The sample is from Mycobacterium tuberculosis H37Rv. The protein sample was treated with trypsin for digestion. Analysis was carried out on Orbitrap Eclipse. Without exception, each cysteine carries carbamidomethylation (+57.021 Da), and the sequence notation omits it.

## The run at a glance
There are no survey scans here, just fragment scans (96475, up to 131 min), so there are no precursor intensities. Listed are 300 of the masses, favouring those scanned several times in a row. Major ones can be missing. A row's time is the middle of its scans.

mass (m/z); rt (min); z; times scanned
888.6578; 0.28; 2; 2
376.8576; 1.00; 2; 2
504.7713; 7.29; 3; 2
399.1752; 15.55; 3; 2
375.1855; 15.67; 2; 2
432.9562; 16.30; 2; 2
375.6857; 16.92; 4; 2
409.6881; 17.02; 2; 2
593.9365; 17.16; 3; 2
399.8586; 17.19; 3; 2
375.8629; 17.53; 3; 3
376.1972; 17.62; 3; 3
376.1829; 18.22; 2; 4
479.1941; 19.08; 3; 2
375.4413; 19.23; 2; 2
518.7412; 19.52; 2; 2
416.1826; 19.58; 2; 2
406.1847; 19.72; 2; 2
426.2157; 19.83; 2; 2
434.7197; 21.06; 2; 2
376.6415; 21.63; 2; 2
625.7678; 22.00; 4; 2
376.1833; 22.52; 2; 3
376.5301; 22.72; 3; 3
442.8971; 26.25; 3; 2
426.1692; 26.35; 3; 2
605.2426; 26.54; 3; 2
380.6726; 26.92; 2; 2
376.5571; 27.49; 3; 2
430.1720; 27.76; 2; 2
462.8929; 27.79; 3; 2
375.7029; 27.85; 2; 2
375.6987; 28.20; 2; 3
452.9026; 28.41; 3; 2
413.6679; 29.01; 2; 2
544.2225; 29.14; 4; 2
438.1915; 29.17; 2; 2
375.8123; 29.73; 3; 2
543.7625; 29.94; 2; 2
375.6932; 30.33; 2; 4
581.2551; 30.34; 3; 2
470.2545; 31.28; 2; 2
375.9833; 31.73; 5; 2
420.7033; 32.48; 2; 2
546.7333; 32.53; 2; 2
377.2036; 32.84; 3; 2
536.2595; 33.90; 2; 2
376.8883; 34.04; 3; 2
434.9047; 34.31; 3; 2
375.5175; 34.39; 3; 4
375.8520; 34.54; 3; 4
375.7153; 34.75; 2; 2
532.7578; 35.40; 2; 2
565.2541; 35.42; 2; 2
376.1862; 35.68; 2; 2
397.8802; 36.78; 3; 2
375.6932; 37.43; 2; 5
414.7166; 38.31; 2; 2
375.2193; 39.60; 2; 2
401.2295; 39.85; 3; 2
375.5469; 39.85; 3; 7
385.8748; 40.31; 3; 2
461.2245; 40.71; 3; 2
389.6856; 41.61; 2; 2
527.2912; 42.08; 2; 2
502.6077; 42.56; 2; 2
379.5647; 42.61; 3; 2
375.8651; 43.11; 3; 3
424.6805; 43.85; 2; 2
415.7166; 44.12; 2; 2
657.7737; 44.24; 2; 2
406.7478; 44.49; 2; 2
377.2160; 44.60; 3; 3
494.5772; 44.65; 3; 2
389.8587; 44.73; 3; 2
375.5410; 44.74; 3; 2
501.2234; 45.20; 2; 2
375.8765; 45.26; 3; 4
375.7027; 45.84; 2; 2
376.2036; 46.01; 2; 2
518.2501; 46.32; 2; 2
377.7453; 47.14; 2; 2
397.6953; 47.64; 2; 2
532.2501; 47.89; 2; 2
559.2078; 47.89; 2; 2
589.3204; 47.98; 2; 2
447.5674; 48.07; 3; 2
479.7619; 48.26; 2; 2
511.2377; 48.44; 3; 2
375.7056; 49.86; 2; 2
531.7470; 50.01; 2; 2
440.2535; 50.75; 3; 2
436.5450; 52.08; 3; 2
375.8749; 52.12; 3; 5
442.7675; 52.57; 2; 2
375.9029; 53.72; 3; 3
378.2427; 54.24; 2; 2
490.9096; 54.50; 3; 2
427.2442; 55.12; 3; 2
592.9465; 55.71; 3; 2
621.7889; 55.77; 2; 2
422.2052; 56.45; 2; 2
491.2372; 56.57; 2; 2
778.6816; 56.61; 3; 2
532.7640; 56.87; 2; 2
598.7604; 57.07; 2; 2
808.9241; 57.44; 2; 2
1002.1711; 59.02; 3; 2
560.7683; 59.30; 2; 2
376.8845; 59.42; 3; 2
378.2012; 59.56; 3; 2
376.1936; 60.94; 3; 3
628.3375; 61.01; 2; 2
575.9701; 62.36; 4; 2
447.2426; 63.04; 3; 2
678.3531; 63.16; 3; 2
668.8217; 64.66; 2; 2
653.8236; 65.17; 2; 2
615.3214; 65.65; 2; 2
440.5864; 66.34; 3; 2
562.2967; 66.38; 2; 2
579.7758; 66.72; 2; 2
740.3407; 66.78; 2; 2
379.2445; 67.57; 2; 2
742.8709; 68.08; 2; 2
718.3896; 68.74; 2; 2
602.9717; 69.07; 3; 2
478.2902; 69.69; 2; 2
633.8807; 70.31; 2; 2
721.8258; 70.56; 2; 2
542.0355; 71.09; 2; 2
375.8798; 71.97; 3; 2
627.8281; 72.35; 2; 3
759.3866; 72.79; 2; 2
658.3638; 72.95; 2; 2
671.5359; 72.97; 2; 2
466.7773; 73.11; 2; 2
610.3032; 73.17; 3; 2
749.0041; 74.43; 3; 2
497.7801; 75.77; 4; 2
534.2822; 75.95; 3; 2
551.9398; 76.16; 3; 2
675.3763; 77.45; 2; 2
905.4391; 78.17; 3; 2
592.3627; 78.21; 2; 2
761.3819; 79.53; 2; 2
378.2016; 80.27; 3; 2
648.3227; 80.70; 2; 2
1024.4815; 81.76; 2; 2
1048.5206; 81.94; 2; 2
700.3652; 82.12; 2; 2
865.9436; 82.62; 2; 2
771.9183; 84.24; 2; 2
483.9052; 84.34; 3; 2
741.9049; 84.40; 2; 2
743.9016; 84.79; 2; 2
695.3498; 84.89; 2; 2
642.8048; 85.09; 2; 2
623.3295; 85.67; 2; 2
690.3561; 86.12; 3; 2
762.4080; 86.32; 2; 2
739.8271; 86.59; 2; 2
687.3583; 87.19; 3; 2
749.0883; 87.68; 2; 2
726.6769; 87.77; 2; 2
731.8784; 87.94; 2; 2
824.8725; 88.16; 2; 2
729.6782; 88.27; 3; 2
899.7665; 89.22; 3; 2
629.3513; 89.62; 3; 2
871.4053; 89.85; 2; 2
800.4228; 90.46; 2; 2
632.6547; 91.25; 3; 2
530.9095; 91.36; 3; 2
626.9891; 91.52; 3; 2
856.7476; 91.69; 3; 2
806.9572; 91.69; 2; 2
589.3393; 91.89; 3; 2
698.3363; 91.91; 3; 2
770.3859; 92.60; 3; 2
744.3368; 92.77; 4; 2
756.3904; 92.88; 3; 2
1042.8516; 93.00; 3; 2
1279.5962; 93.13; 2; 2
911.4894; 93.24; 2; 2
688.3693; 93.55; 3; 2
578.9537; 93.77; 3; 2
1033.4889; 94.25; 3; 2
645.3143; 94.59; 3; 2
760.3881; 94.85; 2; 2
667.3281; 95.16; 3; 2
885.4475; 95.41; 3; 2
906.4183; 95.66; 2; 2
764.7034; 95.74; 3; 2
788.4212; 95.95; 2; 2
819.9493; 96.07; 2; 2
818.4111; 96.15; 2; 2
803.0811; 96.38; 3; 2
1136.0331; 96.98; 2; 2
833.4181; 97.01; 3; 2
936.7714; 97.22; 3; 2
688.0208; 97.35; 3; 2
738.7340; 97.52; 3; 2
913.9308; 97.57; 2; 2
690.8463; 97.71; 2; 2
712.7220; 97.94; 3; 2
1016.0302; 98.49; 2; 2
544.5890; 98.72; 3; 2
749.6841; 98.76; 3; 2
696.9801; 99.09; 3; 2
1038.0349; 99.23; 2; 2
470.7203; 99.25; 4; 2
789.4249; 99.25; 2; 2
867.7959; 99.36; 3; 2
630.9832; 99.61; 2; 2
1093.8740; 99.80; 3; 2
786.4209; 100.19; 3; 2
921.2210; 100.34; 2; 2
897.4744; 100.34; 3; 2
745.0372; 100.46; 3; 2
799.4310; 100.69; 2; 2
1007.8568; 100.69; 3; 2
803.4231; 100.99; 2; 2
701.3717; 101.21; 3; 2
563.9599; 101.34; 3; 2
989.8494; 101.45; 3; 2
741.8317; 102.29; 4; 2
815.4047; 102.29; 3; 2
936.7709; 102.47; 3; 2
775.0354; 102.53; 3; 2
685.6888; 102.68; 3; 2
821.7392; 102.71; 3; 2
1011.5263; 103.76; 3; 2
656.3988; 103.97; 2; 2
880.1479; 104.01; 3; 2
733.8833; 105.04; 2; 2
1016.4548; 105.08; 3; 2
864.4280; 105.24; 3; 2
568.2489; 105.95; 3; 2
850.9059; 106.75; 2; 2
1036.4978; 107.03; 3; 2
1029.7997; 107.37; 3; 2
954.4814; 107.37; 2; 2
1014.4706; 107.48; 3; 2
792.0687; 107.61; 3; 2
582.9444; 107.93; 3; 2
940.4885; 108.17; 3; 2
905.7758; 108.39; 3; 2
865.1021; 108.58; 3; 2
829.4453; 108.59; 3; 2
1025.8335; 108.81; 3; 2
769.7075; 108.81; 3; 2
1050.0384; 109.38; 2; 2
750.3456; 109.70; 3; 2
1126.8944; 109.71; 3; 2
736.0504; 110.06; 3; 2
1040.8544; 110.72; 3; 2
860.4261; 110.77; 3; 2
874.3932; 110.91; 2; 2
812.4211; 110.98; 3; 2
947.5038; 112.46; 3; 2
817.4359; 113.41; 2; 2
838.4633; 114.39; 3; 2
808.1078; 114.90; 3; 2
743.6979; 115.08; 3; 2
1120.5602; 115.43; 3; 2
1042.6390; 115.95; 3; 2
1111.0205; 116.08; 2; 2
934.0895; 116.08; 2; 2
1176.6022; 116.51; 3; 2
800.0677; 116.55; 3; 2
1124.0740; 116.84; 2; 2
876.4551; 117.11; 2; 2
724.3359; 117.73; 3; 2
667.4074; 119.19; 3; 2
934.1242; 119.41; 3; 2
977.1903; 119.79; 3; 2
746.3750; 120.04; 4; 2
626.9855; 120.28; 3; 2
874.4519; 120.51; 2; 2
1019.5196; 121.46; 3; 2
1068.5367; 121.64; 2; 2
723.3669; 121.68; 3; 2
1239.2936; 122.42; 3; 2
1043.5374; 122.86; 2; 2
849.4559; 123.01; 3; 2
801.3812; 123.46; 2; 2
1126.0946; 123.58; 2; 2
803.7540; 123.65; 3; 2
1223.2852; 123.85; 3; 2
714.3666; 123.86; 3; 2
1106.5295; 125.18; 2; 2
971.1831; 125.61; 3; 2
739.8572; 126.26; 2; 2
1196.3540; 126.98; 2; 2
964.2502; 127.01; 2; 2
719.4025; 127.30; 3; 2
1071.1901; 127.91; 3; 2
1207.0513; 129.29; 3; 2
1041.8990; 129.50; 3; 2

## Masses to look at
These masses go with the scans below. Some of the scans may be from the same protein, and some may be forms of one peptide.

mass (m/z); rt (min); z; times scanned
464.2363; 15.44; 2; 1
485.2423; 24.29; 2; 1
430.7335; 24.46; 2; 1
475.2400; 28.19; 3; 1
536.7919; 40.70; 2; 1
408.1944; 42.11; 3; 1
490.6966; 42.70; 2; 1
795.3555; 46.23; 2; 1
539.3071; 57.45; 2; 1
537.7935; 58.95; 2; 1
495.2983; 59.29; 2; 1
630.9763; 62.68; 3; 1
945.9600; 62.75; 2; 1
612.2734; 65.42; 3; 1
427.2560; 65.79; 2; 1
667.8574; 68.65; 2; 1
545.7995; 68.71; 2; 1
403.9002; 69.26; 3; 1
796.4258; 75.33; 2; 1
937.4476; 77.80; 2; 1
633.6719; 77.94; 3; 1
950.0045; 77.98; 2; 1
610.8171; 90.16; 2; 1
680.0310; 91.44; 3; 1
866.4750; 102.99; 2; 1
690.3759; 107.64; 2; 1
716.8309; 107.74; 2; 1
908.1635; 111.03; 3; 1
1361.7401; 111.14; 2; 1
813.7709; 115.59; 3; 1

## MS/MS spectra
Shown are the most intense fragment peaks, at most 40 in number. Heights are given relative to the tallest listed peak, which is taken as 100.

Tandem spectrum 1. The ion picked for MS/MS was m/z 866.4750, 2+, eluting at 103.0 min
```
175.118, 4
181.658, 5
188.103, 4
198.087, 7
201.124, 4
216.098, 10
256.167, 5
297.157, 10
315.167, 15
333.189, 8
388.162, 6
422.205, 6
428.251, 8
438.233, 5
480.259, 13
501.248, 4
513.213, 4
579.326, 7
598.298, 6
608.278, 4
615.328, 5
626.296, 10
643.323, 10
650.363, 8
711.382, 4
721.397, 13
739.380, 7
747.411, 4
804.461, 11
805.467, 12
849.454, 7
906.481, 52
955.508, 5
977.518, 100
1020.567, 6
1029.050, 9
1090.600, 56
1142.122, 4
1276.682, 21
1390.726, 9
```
Matched peaks: [(175.118, "y1 +R"), (579.326, "y4 +KFE"), (650.363, "y5 +A"), (721.397, "y6 +A"), (438.233, "y8-H2O^2"), (1390.726, "y13-NH3")]
ID: VQPSLGKETAAAKFER
Confidence: 85%

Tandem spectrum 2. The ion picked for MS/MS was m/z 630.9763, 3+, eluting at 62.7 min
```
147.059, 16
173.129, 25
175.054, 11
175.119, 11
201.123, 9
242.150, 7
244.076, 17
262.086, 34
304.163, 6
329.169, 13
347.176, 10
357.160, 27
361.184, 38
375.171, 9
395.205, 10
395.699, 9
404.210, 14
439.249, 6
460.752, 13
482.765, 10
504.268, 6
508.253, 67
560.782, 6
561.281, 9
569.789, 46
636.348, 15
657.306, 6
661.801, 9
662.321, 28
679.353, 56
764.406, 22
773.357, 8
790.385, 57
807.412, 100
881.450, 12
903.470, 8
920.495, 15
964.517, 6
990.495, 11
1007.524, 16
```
Matched peaks: [(175.119, "y1 +R"), (881.450, "y9"), (661.801, "y13^2"), (347.176, "y6-NH3^2"), (807.412, "y8-NH3"), (404.210, "y8-NH3^2")]
ID: QVLEVSCGHGGGASYLTR
Confidence: 60%

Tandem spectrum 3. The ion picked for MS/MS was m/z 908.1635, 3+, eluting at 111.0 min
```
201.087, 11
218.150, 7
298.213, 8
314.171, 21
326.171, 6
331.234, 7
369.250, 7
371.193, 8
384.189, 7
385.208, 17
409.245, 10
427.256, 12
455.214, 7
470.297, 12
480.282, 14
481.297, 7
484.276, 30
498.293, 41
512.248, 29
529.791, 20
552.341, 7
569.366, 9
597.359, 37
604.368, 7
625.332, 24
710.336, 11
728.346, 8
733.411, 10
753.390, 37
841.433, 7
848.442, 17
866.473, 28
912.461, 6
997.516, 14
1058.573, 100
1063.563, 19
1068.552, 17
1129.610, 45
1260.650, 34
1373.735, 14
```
Matched peaks: [(218.150, "y2 +AK"), (331.234, "y3 +I"), (604.368, "y6 +SSV"), (733.411, "y7 +E"), (848.442, "y8 +D"), (1058.573, "y10 +PL"), (529.791, "y10^2"), (1129.610, "y11 +A"), (1260.650, "y12 +M"), (1373.735, "y13 +L"), (1063.563, "y21^2"), (201.087, "b2 +EA"), (314.171, "b3 +L"), (427.256, "b4 +L"), (498.293, "b5 +A"), (597.359, "b6 +V"), (409.245, "b4-H2O"), (480.282, "b5-H2O"), (470.297, "a5"), (569.366, "a6"), (298.213, "ALL internal"), (326.171, "PLD internal"), (369.250, "ALLA internal"), (384.189, "PGSAA internal"), (455.214, "PLDE internal"), (512.248, "PGSAAQ internal")]
ID: EALLAVPGSAAQIQLMAPLDESSVIAK
Confidence: 99%

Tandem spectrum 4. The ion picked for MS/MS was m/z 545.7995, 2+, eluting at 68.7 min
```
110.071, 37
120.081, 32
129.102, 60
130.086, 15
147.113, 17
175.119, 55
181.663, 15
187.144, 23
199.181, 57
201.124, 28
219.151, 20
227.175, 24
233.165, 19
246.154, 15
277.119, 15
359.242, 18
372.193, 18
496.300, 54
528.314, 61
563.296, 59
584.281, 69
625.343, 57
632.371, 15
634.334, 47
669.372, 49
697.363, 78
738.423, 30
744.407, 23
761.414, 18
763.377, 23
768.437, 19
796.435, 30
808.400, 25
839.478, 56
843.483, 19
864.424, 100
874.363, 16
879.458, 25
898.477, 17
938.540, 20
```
Matched peaks: [(175.119, "y1 +R"), (563.296, "y5"), (634.334, "y6 +A"), (763.377, "y7 +E"), (864.424, "y8 +T"), (227.175, "b2 +LL"), (898.477, "b9-H2O"), (199.181, "a2"), (120.081, "imm. F")]
ID: LLTEAPFGSR
Confidence: 99%

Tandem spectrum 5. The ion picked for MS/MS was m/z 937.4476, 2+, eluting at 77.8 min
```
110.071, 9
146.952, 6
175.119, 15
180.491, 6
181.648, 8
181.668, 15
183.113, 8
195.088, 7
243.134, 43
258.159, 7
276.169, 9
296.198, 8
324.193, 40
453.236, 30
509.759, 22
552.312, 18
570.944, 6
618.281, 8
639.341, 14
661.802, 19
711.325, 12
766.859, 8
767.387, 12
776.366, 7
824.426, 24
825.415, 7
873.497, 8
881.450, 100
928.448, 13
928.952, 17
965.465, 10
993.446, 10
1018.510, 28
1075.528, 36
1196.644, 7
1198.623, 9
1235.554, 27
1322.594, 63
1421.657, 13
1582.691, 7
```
Matched peaks: [(175.119, "y1 +R"), (276.169, "y2 +T"), (824.426, "y8"), (881.450, "y9 +G"), (1018.510, "y10 +H"), (509.759, "y10^2"), (1075.528, "y11 +G"), (1421.657, "y14 +VSC"), (711.325, "y14^2"), (324.193, "b3 +[Gln->pyro-Glu]-QVL"), (453.236, "b4 +E"), (552.312, "b5 +V"), (639.341, "b6 +S"), (993.446, "b9 +CGH"), (1235.554, "b13"), (618.281, "b13^2"), (1322.594, "b14 +S"), (661.802, "b14^2"), (258.159, "y2-H2O"), (766.859, "y15-H2O^2"), (183.113, "a2"), (296.198, "a3"), (928.448, "precursor-H2O^2"), (928.952, "precursor-NH3^2"), (195.088, "GH internal"), (243.134, "LE internal"), (110.071, "imm. H")]
ID: [Gln->pyro-Glu]-QVLEVSCGHGGGASYLTR
Confidence: 99%

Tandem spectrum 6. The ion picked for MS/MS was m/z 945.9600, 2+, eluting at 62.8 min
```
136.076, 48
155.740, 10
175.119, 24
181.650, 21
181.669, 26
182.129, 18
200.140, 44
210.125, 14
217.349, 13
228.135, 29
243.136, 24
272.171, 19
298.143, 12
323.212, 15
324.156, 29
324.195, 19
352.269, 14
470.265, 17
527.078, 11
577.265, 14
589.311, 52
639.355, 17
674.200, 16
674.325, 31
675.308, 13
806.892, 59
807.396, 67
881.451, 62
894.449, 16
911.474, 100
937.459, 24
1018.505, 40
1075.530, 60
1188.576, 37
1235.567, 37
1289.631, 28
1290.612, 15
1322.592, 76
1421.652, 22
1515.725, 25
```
Against scan 5, this peptide measures about 17.02 Da heavier. Recurring here: that scan's y1, y9, y10, y11 and y14. Moved by the same mass: scan 5's b4 to 470.265.
Matched peaks: [(175.119, "y1 +R"), (639.355, "y5"), (881.451, "y9"), (1018.505, "y10 +H"), (1075.530, "y11 +G"), (1235.567, "y12 +C"), (1322.592, "y13 +S"), (1421.652, "y14 +V"), (228.135, "b2 +QV"), (470.265, "b4 +LE"), (807.396, "y8-NH3"), (210.125, "b2-H2O"), (323.212, "b3-H2O"), (324.195, "b3-NH3"), (200.140, "a2"), (937.459, "precursor-NH3^2"), (243.136, "LE internal"), (136.076, "imm. Y")]
ID: QVLEVSCGHGGGASYLTR
Confidence: 99%

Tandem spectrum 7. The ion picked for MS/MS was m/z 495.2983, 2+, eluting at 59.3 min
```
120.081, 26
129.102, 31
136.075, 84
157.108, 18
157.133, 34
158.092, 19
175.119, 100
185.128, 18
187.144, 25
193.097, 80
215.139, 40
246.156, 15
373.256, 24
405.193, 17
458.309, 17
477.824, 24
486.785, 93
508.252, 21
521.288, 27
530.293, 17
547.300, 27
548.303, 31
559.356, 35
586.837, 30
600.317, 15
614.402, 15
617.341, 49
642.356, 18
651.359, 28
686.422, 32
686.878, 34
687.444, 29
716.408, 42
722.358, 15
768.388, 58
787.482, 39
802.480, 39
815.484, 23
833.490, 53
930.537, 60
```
Matched peaks: [(175.119, "y1 +R"), (373.256, "y3 +VV"), (686.422, "y6 +LAE"), (833.490, "y7 +F"), (617.341, "b5"), (716.408, "b6 +V"), (815.484, "b7 +V"), (157.108, "y1-H2O"), (158.092, "y1-NH3"), (600.317, "b5-NH3"), (787.482, "a7"), (486.785, "precursor-NH3^2"), (120.081, "imm. F")]
ID: RFLAEVVR
Confidence: 99%

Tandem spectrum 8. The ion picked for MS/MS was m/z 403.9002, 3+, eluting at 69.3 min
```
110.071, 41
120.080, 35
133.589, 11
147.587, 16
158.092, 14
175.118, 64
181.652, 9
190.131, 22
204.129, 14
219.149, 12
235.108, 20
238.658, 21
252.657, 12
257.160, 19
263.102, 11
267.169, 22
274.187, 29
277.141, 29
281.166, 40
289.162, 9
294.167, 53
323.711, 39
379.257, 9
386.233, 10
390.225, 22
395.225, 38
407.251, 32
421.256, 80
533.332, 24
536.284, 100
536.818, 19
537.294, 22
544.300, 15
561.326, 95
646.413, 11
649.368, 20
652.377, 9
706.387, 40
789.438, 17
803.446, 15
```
Matched peaks: [(175.118, "y1 +R"), (274.187, "y2 +V"), (421.256, "y3 +F"), (536.284, "y4 +D"), (649.368, "y5 +L"), (706.387, "y6 +G"), (803.446, "y7 +P"), (536.818, "y9^2 +RL"), (294.167, "b2 +HR"), (147.587, "b2^2"), (407.251, "b3 +L"), (204.129, "b3^2"), (252.657, "b4^2 +P"), (561.326, "b5 +G"), (281.166, "b5^2"), (789.438, "b7 +LD"), (395.225, "b7^2"), (158.092, "y1-NH3"), (257.160, "y2-NH3"), (277.141, "b2-NH3"), (390.225, "b3-NH3"), (544.300, "b5-NH3"), (379.257, "a3"), (533.332, "a5"), (235.108, "DF-CO internal"), (263.102, "DF internal"), (110.071, "imm. H"), (120.080, "imm. F")]
ID: HRLPGLDFVR
Confidence: 99%

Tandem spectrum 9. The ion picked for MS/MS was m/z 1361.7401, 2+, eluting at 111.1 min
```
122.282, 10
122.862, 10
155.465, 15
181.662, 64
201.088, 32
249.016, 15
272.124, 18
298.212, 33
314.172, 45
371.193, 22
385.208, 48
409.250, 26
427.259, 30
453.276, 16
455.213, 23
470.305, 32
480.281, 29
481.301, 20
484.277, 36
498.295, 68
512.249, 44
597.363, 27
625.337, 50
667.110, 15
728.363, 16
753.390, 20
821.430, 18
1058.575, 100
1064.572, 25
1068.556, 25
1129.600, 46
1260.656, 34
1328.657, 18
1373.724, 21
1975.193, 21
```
Same neutral mass as scan 3, in a different charge state and at about the same time. Shared peaks include that scan's b2, b3, b4, b5, b6, y10 and y12.
Matched peaks: [(1058.575, "y10"), (1260.656, "y12 +MA"), (201.088, "b2 +EA"), (314.172, "b3 +L"), (427.259, "b4 +L"), (498.295, "b5 +A"), (597.363, "b6 +V"), (409.250, "b4-H2O"), (480.281, "b5-H2O"), (298.212, "ALL internal"), (455.213, "PLDE internal"), (512.249, "PGSAAQ internal")]
ID: EALLAVPGSAAQIQLMAPLDESSVIAK
Confidence: 90%

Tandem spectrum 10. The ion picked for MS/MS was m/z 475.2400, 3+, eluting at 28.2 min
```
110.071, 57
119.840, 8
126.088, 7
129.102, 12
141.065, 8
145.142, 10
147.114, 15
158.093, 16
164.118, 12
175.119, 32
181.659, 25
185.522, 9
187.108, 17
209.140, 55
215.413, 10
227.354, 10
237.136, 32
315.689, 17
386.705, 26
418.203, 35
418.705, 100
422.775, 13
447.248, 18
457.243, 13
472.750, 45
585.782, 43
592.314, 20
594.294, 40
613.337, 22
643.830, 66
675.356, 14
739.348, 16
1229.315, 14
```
Matched peaks: [(175.119, "y1 +R"), (315.689, "y5^2"), (472.750, "y8^2 +NAE"), (594.294, "y10^2 +QD"), (643.830, "y11^2 +V"), (237.136, "b2 +HV"), (158.093, "y1-NH3"), (585.782, "y10-NH3^2"), (209.140, "a2"), (110.071, "imm. H")]
ID: HVQDNAEEAVRR
Confidence: 90%

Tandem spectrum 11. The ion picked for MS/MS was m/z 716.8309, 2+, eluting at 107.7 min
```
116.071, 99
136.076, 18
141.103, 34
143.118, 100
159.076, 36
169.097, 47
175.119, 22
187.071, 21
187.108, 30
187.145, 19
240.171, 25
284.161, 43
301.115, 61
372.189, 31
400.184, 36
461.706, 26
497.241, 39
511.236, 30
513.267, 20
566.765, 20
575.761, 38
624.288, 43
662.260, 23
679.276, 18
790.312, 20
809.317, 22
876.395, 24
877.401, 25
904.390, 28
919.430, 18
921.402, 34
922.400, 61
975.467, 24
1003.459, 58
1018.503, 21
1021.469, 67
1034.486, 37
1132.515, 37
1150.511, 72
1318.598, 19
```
Matched peaks: [(116.071, "y1 +P"), (187.108, "y2 +A"), (284.161, "y3 +P"), (187.071, "b2 +DA"), (301.115, "b4 +GG"), (400.184, "b5 +V"), (513.267, "b6 +L"), (169.097, "y2-H2O"), (159.076, "a2"), (372.189, "a5")]
ID: DAGGVLIELVEPAP and an iron(III) ion in place of three protons (+52.911 Da), position not fixed by the fragments
Confidence: 90%

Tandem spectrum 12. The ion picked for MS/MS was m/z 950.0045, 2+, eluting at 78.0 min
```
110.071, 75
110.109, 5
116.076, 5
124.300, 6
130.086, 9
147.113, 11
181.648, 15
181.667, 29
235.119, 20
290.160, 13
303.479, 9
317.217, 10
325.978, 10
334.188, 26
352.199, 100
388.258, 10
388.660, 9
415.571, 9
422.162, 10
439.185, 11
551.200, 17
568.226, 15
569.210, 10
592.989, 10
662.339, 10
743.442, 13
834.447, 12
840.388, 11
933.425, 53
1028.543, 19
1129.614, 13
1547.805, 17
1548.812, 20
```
Matched peaks: [(147.113, "y1 +K"), (317.217, "y3 +GI"), (388.258, "y4 +A"), (743.442, "y7 +LNQ"), (1129.614, "y11"), (1547.805, "y15"), (352.199, "b3 +TLH"), (130.086, "y1-NH3"), (334.188, "b3-H2O"), (235.119, "HP internal"), (110.071, "imm. H"), (1548.812, "y15 13C")]
ID: TLHPASYTGLDLNQAGIK
Confidence: 90%

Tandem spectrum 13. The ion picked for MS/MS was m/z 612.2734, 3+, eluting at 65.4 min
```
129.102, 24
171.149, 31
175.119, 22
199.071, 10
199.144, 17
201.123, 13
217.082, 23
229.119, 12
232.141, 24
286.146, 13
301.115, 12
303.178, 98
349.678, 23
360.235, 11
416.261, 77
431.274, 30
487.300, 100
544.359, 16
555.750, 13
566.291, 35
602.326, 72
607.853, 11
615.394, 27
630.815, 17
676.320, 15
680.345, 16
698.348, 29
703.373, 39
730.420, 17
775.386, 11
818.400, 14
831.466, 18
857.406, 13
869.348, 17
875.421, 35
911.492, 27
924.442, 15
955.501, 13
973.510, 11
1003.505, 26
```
Matched peaks: no ion series assigned
ID: unidentified
Seems to contain ions of: KVVVTKDETTIVEGAGDTDAIAGR, 4+, precursor 612.08. Ions: y1 175.119, y2 232.141, y3 303.178, y4 416.261, y5 487.300, y6 602.326, y7 703.373, y8 818.400, y9 875.421

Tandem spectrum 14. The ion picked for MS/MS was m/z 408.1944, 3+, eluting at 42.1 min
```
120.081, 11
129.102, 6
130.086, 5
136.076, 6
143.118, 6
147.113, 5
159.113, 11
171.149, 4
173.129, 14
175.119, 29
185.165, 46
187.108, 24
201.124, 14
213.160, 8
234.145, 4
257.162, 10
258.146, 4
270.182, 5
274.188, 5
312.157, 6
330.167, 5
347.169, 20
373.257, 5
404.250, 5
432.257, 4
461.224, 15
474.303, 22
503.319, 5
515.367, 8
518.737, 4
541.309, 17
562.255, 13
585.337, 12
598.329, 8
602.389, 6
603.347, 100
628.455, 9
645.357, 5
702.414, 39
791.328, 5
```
Matched peaks: [(175.119, "y1 +R"), (347.169, "y5^2"), (461.224, "y7^2 +LD"), (518.737, "y8^2 +D"), (562.255, "y9^2 +S"), (187.108, "b2 +VS"), (791.328, "y6-NH3"), (159.113, "a2")]
ID: VSDLDAMCRR
Confidence: 99%
Probable co-eluting peptide: IVETVVR, 2+, precursor 408.25. Ions: b2 213.160, y2 274.188, y3 373.257, y4 474.303, y5 603.347, y6 702.414

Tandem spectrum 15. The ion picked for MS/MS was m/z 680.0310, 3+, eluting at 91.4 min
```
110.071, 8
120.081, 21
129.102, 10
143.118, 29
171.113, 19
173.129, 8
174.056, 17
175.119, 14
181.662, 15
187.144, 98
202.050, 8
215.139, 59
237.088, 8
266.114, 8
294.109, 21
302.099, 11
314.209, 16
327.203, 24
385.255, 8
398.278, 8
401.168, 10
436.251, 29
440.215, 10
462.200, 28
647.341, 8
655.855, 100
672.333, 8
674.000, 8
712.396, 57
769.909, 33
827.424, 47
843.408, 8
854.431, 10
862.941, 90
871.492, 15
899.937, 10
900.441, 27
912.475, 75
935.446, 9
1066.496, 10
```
Matched peaks: [(175.119, "y1 +R"), (385.255, "y3 +PL"), (871.492, "y7"), (436.251, "y7^2"), (655.855, "y11^2"), (712.396, "y12^2 +I"), (769.909, "y13^2 +D"), (862.941, "y15^2 +AD"), (912.475, "y16^2 +V"), (215.139, "b2 +TL"), (314.209, "b3 +V"), (827.424, "b15^2"), (647.341, "y11-NH3^2"), (854.431, "y15-NH3^2"), (187.144, "a2"), (143.118, "VA-CO internal"), (171.113, "VA internal"), (302.099, "ADD internal"), (401.168, "VADD internal"), (440.215, "PLND internal")]
ID: TLVADDIPLNDGCLRPLR
Confidence: 90%

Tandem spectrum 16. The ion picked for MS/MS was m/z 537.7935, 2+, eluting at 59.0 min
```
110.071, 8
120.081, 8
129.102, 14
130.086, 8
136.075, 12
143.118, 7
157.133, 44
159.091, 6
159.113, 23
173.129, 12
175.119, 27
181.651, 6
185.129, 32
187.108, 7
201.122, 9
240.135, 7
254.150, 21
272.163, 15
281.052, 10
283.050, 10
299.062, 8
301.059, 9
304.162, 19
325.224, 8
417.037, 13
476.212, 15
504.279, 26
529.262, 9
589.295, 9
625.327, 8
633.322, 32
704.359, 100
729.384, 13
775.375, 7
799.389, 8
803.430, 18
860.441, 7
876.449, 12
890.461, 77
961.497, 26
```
Matched peaks: [(175.119, "y1 +R"), (304.162, "y2 +E"), (504.279, "y4 +SL"), (633.322, "y5 +E"), (704.359, "y6 +A"), (803.430, "y7 +V"), (890.461, "y8 +S"), (961.497, "y9 +A"), (185.129, "b2 +LA"), (272.163, "b3 +S"), (254.150, "b3-H2O"), (157.133, "a2"), (159.113, "SV-CO internal"), (173.129, "SL-CO internal"), (187.108, "SV internal"), (201.122, "SL internal")]
ID: LASVAESLER
Confidence: 99%

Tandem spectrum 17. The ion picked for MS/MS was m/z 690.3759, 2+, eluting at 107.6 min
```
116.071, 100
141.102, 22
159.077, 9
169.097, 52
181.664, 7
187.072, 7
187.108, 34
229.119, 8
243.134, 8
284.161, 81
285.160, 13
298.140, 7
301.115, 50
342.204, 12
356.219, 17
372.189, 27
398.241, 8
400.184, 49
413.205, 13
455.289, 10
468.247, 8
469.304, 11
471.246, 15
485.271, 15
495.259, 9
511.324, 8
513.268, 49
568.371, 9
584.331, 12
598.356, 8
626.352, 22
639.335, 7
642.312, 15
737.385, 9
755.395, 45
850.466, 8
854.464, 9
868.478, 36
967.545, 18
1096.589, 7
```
Against scan 11, this peptide measures about 52.91 Da lighter. Recurring here: scan 11's b2, b4, b5, b6, y1, y2 and y3.
Matched peaks: [(116.071, "y1 +P"), (187.108, "y2 +A"), (284.161, "y3 +P"), (413.205, "y4 +E"), (187.072, "b2 +DA"), (301.115, "b4 +GG"), (400.184, "b5 +V"), (513.268, "b6 +L"), (626.352, "b7 +I"), (755.395, "b8 +E"), (868.478, "b9 +L"), (967.545, "b10 +V"), (1096.589, "b11 +E"), (169.097, "y2-H2O"), (495.259, "b6-H2O"), (737.385, "b8-H2O"), (850.466, "b9-H2O"), (159.077, "a2"), (372.189, "a5"), (485.271, "a6"), (598.356, "a7"), (229.119, "VE internal"), (243.134, "IE internal"), (298.140, "EPA internal"), (342.204, "ELV internal"), (356.219, "LIE internal"), (455.289, "VLIE internal"), (469.304, "LIEL internal"), (471.246, "ELVE internal")]
ID: DAGGVLIELVEPAP
Confidence: 99%

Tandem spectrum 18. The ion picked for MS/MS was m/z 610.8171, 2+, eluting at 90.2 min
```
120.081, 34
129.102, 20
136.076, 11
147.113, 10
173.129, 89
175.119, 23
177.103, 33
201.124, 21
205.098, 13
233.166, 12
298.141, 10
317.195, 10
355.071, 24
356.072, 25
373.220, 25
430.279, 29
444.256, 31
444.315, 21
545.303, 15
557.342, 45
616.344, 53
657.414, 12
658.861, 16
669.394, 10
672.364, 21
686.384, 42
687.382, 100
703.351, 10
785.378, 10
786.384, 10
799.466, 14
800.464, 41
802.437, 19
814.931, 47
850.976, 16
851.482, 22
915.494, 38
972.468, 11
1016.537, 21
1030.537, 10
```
Matched peaks: [(175.119, "y1 +R"), (317.195, "y3 +AA"), (430.279, "y4 +I"), (545.303, "y5 +D"), (616.344, "y6 +A"), (687.382, "y7 +A"), (800.464, "y8 +L"), (915.494, "y9 +D"), (1016.537, "y10 +T"), (205.098, "b2 +GF"), (177.103, "a2"), (120.081, "imm. F")]
ID: GFTDLAADIAAR
Confidence: 99%

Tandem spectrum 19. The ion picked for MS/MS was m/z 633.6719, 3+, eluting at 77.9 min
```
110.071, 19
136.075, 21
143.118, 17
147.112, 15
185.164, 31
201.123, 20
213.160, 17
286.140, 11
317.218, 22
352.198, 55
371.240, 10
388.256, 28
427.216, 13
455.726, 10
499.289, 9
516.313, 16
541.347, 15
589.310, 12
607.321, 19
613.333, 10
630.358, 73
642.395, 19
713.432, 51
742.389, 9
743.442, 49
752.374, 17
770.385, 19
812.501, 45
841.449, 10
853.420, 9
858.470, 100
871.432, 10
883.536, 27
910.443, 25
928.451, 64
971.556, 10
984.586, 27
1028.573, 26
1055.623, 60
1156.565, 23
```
The same neutral mass as scan 12, in a different charge state and at about the same time. Recurring here: scan 12's b3, y1, y3, y4 and y7.
Matched peaks: [(147.112, "y1 +K"), (317.218, "y3 +GI"), (388.256, "y4 +A"), (516.313, "y5 +Q"), (630.358, "y6 +N"), (743.442, "y7 +L"), (858.470, "y8 +D"), (971.556, "y9 +L"), (1028.573, "y10 +G"), (352.198, "b3 +TLH"), (607.321, "b6 +PAS"), (770.385, "b7 +Y"), (871.432, "b8 +T"), (928.451, "b9 +G"), (1156.565, "b11 +LD"), (499.289, "y5-NH3"), (613.333, "y6-NH3"), (841.449, "y8-NH3"), (589.310, "b6-H2O"), (752.374, "b7-H2O"), (853.420, "b8-H2O"), (427.216, "b8-H2O^2"), (910.443, "b9-H2O"), (455.726, "b9-H2O^2"), (742.389, "a7"), (286.140, "GLD internal"), (110.071, "imm. H"), (136.075, "imm. Y")]
ID: TLHPASYTGLDLNQAGIK
Confidence: 99%
Probable co-eluting peptide: LVATAVATGLPVR, 2+, precursor 634.39. Ions: b2 213.160, y3 371.240, y5 541.347, y6 642.395, y7 713.432, y8 812.501, y9 883.536, y10 984.586, y11 1055.623

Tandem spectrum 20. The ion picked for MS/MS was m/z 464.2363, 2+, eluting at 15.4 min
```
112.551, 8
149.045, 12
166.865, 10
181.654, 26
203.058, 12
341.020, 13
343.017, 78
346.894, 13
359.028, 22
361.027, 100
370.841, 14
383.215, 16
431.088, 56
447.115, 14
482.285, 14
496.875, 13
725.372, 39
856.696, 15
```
Matched peaks: [(383.215, "y3 +HAR"), (482.285, "y4 +V"), (725.372, "y6 +DQ")]
ID: TTDQVHAR
Confidence: 90%

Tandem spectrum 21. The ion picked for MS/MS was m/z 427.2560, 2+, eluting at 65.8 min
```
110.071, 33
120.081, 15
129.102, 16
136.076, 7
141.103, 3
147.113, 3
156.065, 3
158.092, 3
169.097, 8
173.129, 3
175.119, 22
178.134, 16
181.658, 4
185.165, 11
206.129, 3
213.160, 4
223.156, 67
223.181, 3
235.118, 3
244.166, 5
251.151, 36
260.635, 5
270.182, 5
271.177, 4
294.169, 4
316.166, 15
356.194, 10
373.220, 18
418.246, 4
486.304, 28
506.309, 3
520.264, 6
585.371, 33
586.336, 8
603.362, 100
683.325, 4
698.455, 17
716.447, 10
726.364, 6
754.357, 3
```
Matched peaks: [(175.119, "y1 +R"), (506.309, "y4 +AFL"), (603.362, "y5 +P"), (716.447, "y6 +L"), (251.151, "b2 +HL"), (158.092, "y1-NH3"), (271.177, "y2-NH3"), (586.336, "y5-NH3"), (223.156, "a2"), (141.103, "PA-CO internal"), (169.097, "PA internal"), (316.166, "PAF internal"), (110.071, "imm. H"), (120.081, "imm. F")]
ID: HLPAFLR
Confidence: 99%
Probable co-eluting peptide: GVIVIPTR, 2+, precursor 427.78. Ions: b3 270.182, y3 373.220, y4 486.304, y5 585.371, y6 698.455

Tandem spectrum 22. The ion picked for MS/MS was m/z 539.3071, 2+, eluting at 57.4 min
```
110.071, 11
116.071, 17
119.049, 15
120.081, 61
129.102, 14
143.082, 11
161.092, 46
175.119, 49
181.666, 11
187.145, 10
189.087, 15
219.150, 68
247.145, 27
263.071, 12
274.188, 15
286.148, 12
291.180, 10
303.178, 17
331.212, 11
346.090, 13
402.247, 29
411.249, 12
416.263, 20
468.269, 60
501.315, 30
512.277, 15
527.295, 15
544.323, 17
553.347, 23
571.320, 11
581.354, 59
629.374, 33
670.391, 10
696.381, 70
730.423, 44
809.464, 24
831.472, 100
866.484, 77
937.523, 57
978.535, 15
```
Matched peaks: [(175.119, "y1 +R"), (274.188, "y2 +V"), (331.212, "y3 +G"), (402.247, "y4 +A"), (501.315, "y5 +V"), (629.374, "y6 +Q"), (730.423, "y7 +T"), (831.472, "y8 +T"), (978.535, "y9 +F"), (247.145, "b2 +VF"), (219.150, "a2"), (120.081, "imm. F")]
ID: VFTTQVAGVR
Confidence: 99%
Probable co-eluting peptide: TSDDDM[Oxidation]AGLDLGHVR, 3+, precursor 539.91. Ions: b2 189.087, y3 411.249, y4 468.269, y5 581.354, y6 696.381, y7 809.464, y8 866.484, y9 937.523

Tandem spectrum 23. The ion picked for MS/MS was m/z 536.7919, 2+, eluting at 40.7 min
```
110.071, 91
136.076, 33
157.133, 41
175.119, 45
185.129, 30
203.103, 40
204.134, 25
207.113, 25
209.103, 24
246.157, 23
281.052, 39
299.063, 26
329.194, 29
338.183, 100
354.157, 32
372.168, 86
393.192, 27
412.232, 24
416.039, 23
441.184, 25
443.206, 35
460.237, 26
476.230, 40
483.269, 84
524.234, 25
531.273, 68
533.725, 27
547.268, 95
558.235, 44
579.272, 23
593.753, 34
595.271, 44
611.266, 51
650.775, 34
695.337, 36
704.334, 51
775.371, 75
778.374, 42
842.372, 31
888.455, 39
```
Matched peaks: [(175.119, "y1 +R"), (704.334, "y7"), (775.371, "y8 +A"), (888.455, "y9 +L"), (185.129, "b2 +AL"), (157.133, "a2")]
ID: ALLANGEAGTR
Confidence: 90%
Probable co-eluting peptide: AYHAM[Oxidation]SSTHEANTMAM[Oxidation]MAR, 4+, precursor 536.48. Ions: y2 246.157, b3 372.168, b4 443.206, y4 524.234, y5 595.271

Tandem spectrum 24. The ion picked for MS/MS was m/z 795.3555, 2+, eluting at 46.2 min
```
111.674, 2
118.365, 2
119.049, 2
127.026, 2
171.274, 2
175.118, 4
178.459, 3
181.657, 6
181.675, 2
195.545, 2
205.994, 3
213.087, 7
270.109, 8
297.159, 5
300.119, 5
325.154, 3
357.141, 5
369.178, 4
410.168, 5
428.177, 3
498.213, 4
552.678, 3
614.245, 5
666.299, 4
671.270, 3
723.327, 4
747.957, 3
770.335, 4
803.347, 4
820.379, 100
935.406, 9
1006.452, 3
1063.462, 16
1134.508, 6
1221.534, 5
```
Matched peaks: [(175.118, "y1 +R"), (498.213, "y3 +CY"), (666.299, "y5 +PA"), (723.327, "y6 +G"), (820.379, "y7 +P"), (935.406, "y8 +D"), (1006.452, "y9 +A"), (1063.462, "y10 +G"), (1134.508, "y11 +A"), (1221.534, "y12 +S"), (369.178, "b4"), (770.335, "b9"), (803.347, "y7-NH3"), (213.087, "PD internal"), (270.109, "GPD internal"), (300.119, "PDS internal"), (357.141, "GPDS internal"), (428.177, "PDSAG internal")]
ID: VGPDSAGADPGPACYR
Confidence: 99%

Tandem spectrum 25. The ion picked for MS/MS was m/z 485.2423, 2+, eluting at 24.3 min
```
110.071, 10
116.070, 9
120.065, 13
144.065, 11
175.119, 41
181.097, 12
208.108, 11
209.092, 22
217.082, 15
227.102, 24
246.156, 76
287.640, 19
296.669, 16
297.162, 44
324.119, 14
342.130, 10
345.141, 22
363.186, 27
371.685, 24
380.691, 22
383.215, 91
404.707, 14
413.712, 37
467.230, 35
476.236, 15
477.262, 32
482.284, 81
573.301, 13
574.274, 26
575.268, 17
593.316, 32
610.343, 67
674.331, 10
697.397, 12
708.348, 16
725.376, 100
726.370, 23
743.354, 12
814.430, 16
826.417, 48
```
Relative to scan 20, this peptide measures about 42.01 Da heavier. Recurring here: that scan's y3, y4 and y6.
Matched peaks: [(175.119, "y1 +R"), (246.156, "y2 +A"), (383.215, "y3 +H"), (482.284, "y4 +V"), (610.343, "y5 +Q"), (725.376, "y6 +D"), (363.186, "y6^2"), (826.417, "y7 +T"), (413.712, "y7^2"), (144.065, "b1 +[Acetyl]-T"), (593.316, "y5-NH3"), (297.162, "y5-NH3^2"), (708.348, "y6-NH3"), (404.707, "y7-H2O^2"), (227.102, "b2-H2O"), (342.130, "b3-H2O"), (116.070, "a1"), (476.236, "precursor-H2O^2"), (217.082, "TD internal"), (345.141, "TDQ internal"), (110.071, "imm. H")]
ID: [Acetyl]-TTDQVHAR
Confidence: 99%

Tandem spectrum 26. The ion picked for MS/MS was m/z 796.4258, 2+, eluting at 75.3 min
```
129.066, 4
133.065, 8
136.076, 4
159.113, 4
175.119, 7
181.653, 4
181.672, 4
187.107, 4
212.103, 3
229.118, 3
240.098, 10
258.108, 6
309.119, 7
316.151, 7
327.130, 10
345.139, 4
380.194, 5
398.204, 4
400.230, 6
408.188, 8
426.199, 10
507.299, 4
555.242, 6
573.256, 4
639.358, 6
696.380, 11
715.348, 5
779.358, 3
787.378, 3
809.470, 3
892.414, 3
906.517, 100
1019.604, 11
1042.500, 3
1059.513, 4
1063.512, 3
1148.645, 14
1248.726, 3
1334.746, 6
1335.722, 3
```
Matched peaks: [(175.119, "y1 +R"), (400.230, "y3 +PQ"), (639.358, "y6 +PAA"), (696.380, "y7 +G"), (809.470, "y8 +L"), (906.517, "y9 +P"), (1019.604, "y10 +I"), (1148.645, "y11 +E"), (1334.746, "y13 +SV"), (258.108, "b2 +EQ"), (345.139, "b3 +S"), (573.256, "b5 +VE"), (240.098, "b2-H2O"), (327.130, "b3-H2O"), (426.199, "b4-H2O"), (555.242, "b5-H2O"), (159.113, "SV-CO internal"), (187.107, "SV internal"), (229.118, "VE internal"), (316.151, "SVE internal")]
ID: EQSVEIPLGPAAPQR
Confidence: 99%

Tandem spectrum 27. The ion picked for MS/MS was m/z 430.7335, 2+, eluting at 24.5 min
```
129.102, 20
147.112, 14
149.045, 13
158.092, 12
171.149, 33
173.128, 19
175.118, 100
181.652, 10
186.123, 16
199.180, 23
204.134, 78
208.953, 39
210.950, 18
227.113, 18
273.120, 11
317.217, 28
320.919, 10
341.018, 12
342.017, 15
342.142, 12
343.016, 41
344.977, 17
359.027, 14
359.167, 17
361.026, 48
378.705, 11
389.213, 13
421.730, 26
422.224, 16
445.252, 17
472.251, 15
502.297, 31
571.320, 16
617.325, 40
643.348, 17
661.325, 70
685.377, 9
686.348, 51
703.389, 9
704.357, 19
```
Matched peaks: [(175.118, "y1 +R"), (389.213, "y3 +VD"), (502.297, "y4 +L"), (617.325, "y5 +D"), (359.167, "b3 +SRD"), (472.251, "b4 +L"), (571.320, "b5 +V"), (686.348, "b6 +D"), (158.092, "y1-NH3"), (273.120, "y2-NH3"), (378.705, "y6-NH3^2"), (227.113, "b2-NH3"), (342.142, "b3-NH3"), (421.730, "precursor-H2O^2")]
ID: SRDLVDR
Confidence: 99%

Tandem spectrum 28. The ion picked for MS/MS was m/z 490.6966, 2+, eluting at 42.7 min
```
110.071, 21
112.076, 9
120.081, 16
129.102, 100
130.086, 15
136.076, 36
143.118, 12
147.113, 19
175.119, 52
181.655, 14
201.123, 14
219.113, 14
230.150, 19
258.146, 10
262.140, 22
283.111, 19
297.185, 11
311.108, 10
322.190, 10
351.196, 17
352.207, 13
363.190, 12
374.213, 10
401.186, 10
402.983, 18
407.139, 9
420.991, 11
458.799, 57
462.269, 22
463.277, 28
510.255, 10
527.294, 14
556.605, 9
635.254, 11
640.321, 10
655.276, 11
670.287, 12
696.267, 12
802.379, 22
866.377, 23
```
Matched peaks: [(262.140, "y2 +KD"), (363.190, "y3 +T"), (510.255, "y4 +F"), (670.287, "y5 +C"), (311.108, "b2 +M[Oxidation]Y"), (407.139, "b3-CH4SO"), (283.111, "a2"), (120.081, "imm. F"), (136.076, "imm. Y")]
ID: M[Oxidation]YCFTKD
Confidence: 99%

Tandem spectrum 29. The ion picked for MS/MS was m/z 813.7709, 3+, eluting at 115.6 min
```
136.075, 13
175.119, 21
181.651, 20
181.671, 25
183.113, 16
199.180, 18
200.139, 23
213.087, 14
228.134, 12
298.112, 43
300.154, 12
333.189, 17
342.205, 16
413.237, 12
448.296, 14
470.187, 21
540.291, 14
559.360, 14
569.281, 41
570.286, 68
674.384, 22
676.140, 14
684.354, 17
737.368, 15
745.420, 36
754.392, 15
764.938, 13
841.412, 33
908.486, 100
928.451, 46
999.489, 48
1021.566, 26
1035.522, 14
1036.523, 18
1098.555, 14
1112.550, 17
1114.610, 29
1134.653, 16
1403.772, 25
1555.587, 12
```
Matched peaks: [(175.119, "y1 +R"), (333.189, "y3 +AS"), (559.360, "y5 +LL"), (674.384, "y6 +D"), (745.420, "y7 +A"), (908.486, "y8 +Y"), (1021.566, "y9 +I"), (1134.653, "y10 +L"), (228.134, "b2 +NL"), (1035.522, "b10"), (200.139, "a2"), (300.154, "ADL internal"), (342.205, "DLL internal"), (413.237, "ADLL internal"), (470.187, "PDEQ internal"), (136.075, "imm. Y"), (1036.523, "b10 13C")]
ID: NLPDEQPGLAPTALIYADLLASR isolated at M+1
Confidence: 90%

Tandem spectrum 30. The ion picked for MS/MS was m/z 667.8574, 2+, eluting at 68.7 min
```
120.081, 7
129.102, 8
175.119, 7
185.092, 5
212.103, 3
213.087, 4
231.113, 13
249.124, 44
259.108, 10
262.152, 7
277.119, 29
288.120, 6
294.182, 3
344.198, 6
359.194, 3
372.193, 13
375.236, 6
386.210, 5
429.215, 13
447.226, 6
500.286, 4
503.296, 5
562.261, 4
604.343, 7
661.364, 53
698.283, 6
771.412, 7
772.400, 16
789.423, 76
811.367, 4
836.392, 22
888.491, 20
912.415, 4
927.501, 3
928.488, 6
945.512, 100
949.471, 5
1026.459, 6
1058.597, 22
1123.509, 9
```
Matched peaks: [(175.119, "y1 +R"), (262.152, "y2 +S"), (375.236, "y3 +L"), (503.296, "y4 +Q"), (604.343, "y5 +T"), (661.364, "y6 +G"), (789.423, "y7 +Q"), (888.491, "y8 +V"), (945.512, "y9 +G"), (1058.597, "y10 +I"), (277.119, "b2 +EF"), (447.226, "b4 +IG"), (771.412, "y7-H2O"), (772.400, "y7-NH3"), (386.210, "y7-H2O^2"), (927.501, "y9-H2O"), (928.488, "y9-NH3"), (259.108, "b2-H2O"), (372.193, "b3-H2O"), (429.215, "b4-H2O"), (249.124, "a2"), (120.081, "imm. F")]
ID: EFIGVQGTQLSR
Confidence: 99%

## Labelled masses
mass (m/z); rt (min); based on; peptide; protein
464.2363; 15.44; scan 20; TTDQVHAR; Conserved protein (L7N6B1)
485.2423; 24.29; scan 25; [Acetyl]-TTDQVHAR; Conserved protein (L7N6B1)
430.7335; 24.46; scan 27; SRDLVDR; Rv2952
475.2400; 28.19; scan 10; HVQDNAEEAVRR; oplA
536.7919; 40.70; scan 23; ALLANGEAGTR; oplA
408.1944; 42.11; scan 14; VSDLDAMCRR; Conserved protein (L7N6B1)
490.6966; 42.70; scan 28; M[Oxidation]YCFTKD; Rv2952
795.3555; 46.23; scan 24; VGPDSAGADPGPACYR; oplA
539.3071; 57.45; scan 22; VFTTQVAGVR; oplA
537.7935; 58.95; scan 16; LASVAESLER; oplA
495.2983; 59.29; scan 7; RFLAEVVR; Rv2952
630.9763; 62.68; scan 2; QVLEVSCGHGGGASYLTR (uncertain); Rv2952, if the peptide is right
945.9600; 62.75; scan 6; QVLEVSCGHGGGASYLTR; Rv2952
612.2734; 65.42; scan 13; unlabelled; -
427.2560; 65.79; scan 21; HLPAFLR; Rv2952
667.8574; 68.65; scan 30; EFIGVQGTQLSR; Rv2952
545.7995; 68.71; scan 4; LLTEAPFGSR; oplA
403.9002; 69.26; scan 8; HRLPGLDFVR; Rv2952
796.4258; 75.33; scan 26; EQSVEIPLGPAAPQR; oplA
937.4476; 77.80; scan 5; [Gln->pyro-Glu]-QVLEVSCGHGGGASYLTR; Rv2952
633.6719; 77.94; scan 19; TLHPASYTGLDLNQAGIK; Rv2952
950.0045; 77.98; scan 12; TLHPASYTGLDLNQAGIK; Rv2952
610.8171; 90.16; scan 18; GFTDLAADIAAR; oplA
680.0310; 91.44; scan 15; TLVADDIPLNDGCLRPLR; oplA
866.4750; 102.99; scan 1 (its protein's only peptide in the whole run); VQPSLGKETAAAKFER; RNASE1 of Bos taurus, a contaminant (rests on one peptide)
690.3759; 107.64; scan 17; DAGGVLIELVEPAP; Conserved protein (L7N6B1)
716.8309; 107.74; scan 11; DAGGVLIELVEPAP plus an iron(III) ion in place of three protons (+52.911 Da), site not determined; Conserved protein (L7N6B1)
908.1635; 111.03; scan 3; EALLAVPGSAAQIQLMAPLDESSVIAK; Conserved protein (L7N6B1)
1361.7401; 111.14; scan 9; EALLAVPGSAAQIQLMAPLDESSVIAK; Conserved protein (L7N6B1)
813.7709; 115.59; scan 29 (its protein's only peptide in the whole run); NLPDEQPGLAPTALIYADLLASR isolated at M+1; Uncharacterized protein (I6Y4Y1) (rests on one peptide)

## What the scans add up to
- Scans 3, 9, 11, 14, 17, 20 and 25: 4 peptides of Conserved protein (Rv1322A, L7N6B1). These scans cover residues 3-10, 59-85, 101-110 and 139-152 of its 152 residues.
- Scans 4, 10, 15, 16, 18, 22, 23, 24 and 26: 9 peptides of Probable 5-oxoprolinase OplA (5-oxo-L-prolinase) (Pyroglutamase) (5-OPASE) (oplA, P95223). These scans cover residues 51-61, 298-307, 335-350, 392-403, 492-516, 860-869, 910-921 and 986-1003 of its 1209 residues.
- Scans 5, 6, 7, 8, 12, 19, 21, 27, 28 and 30: 8 peptides of Phthiotriol/phenolphthiotriol dimycocerosates methyltransferase (Rv2952, P9WIN3). These scans cover residues 83-118, 124-133, 163-170, 224-237, 242-253 and 264-270 of its 270 residues. Scan 2 may belong here too.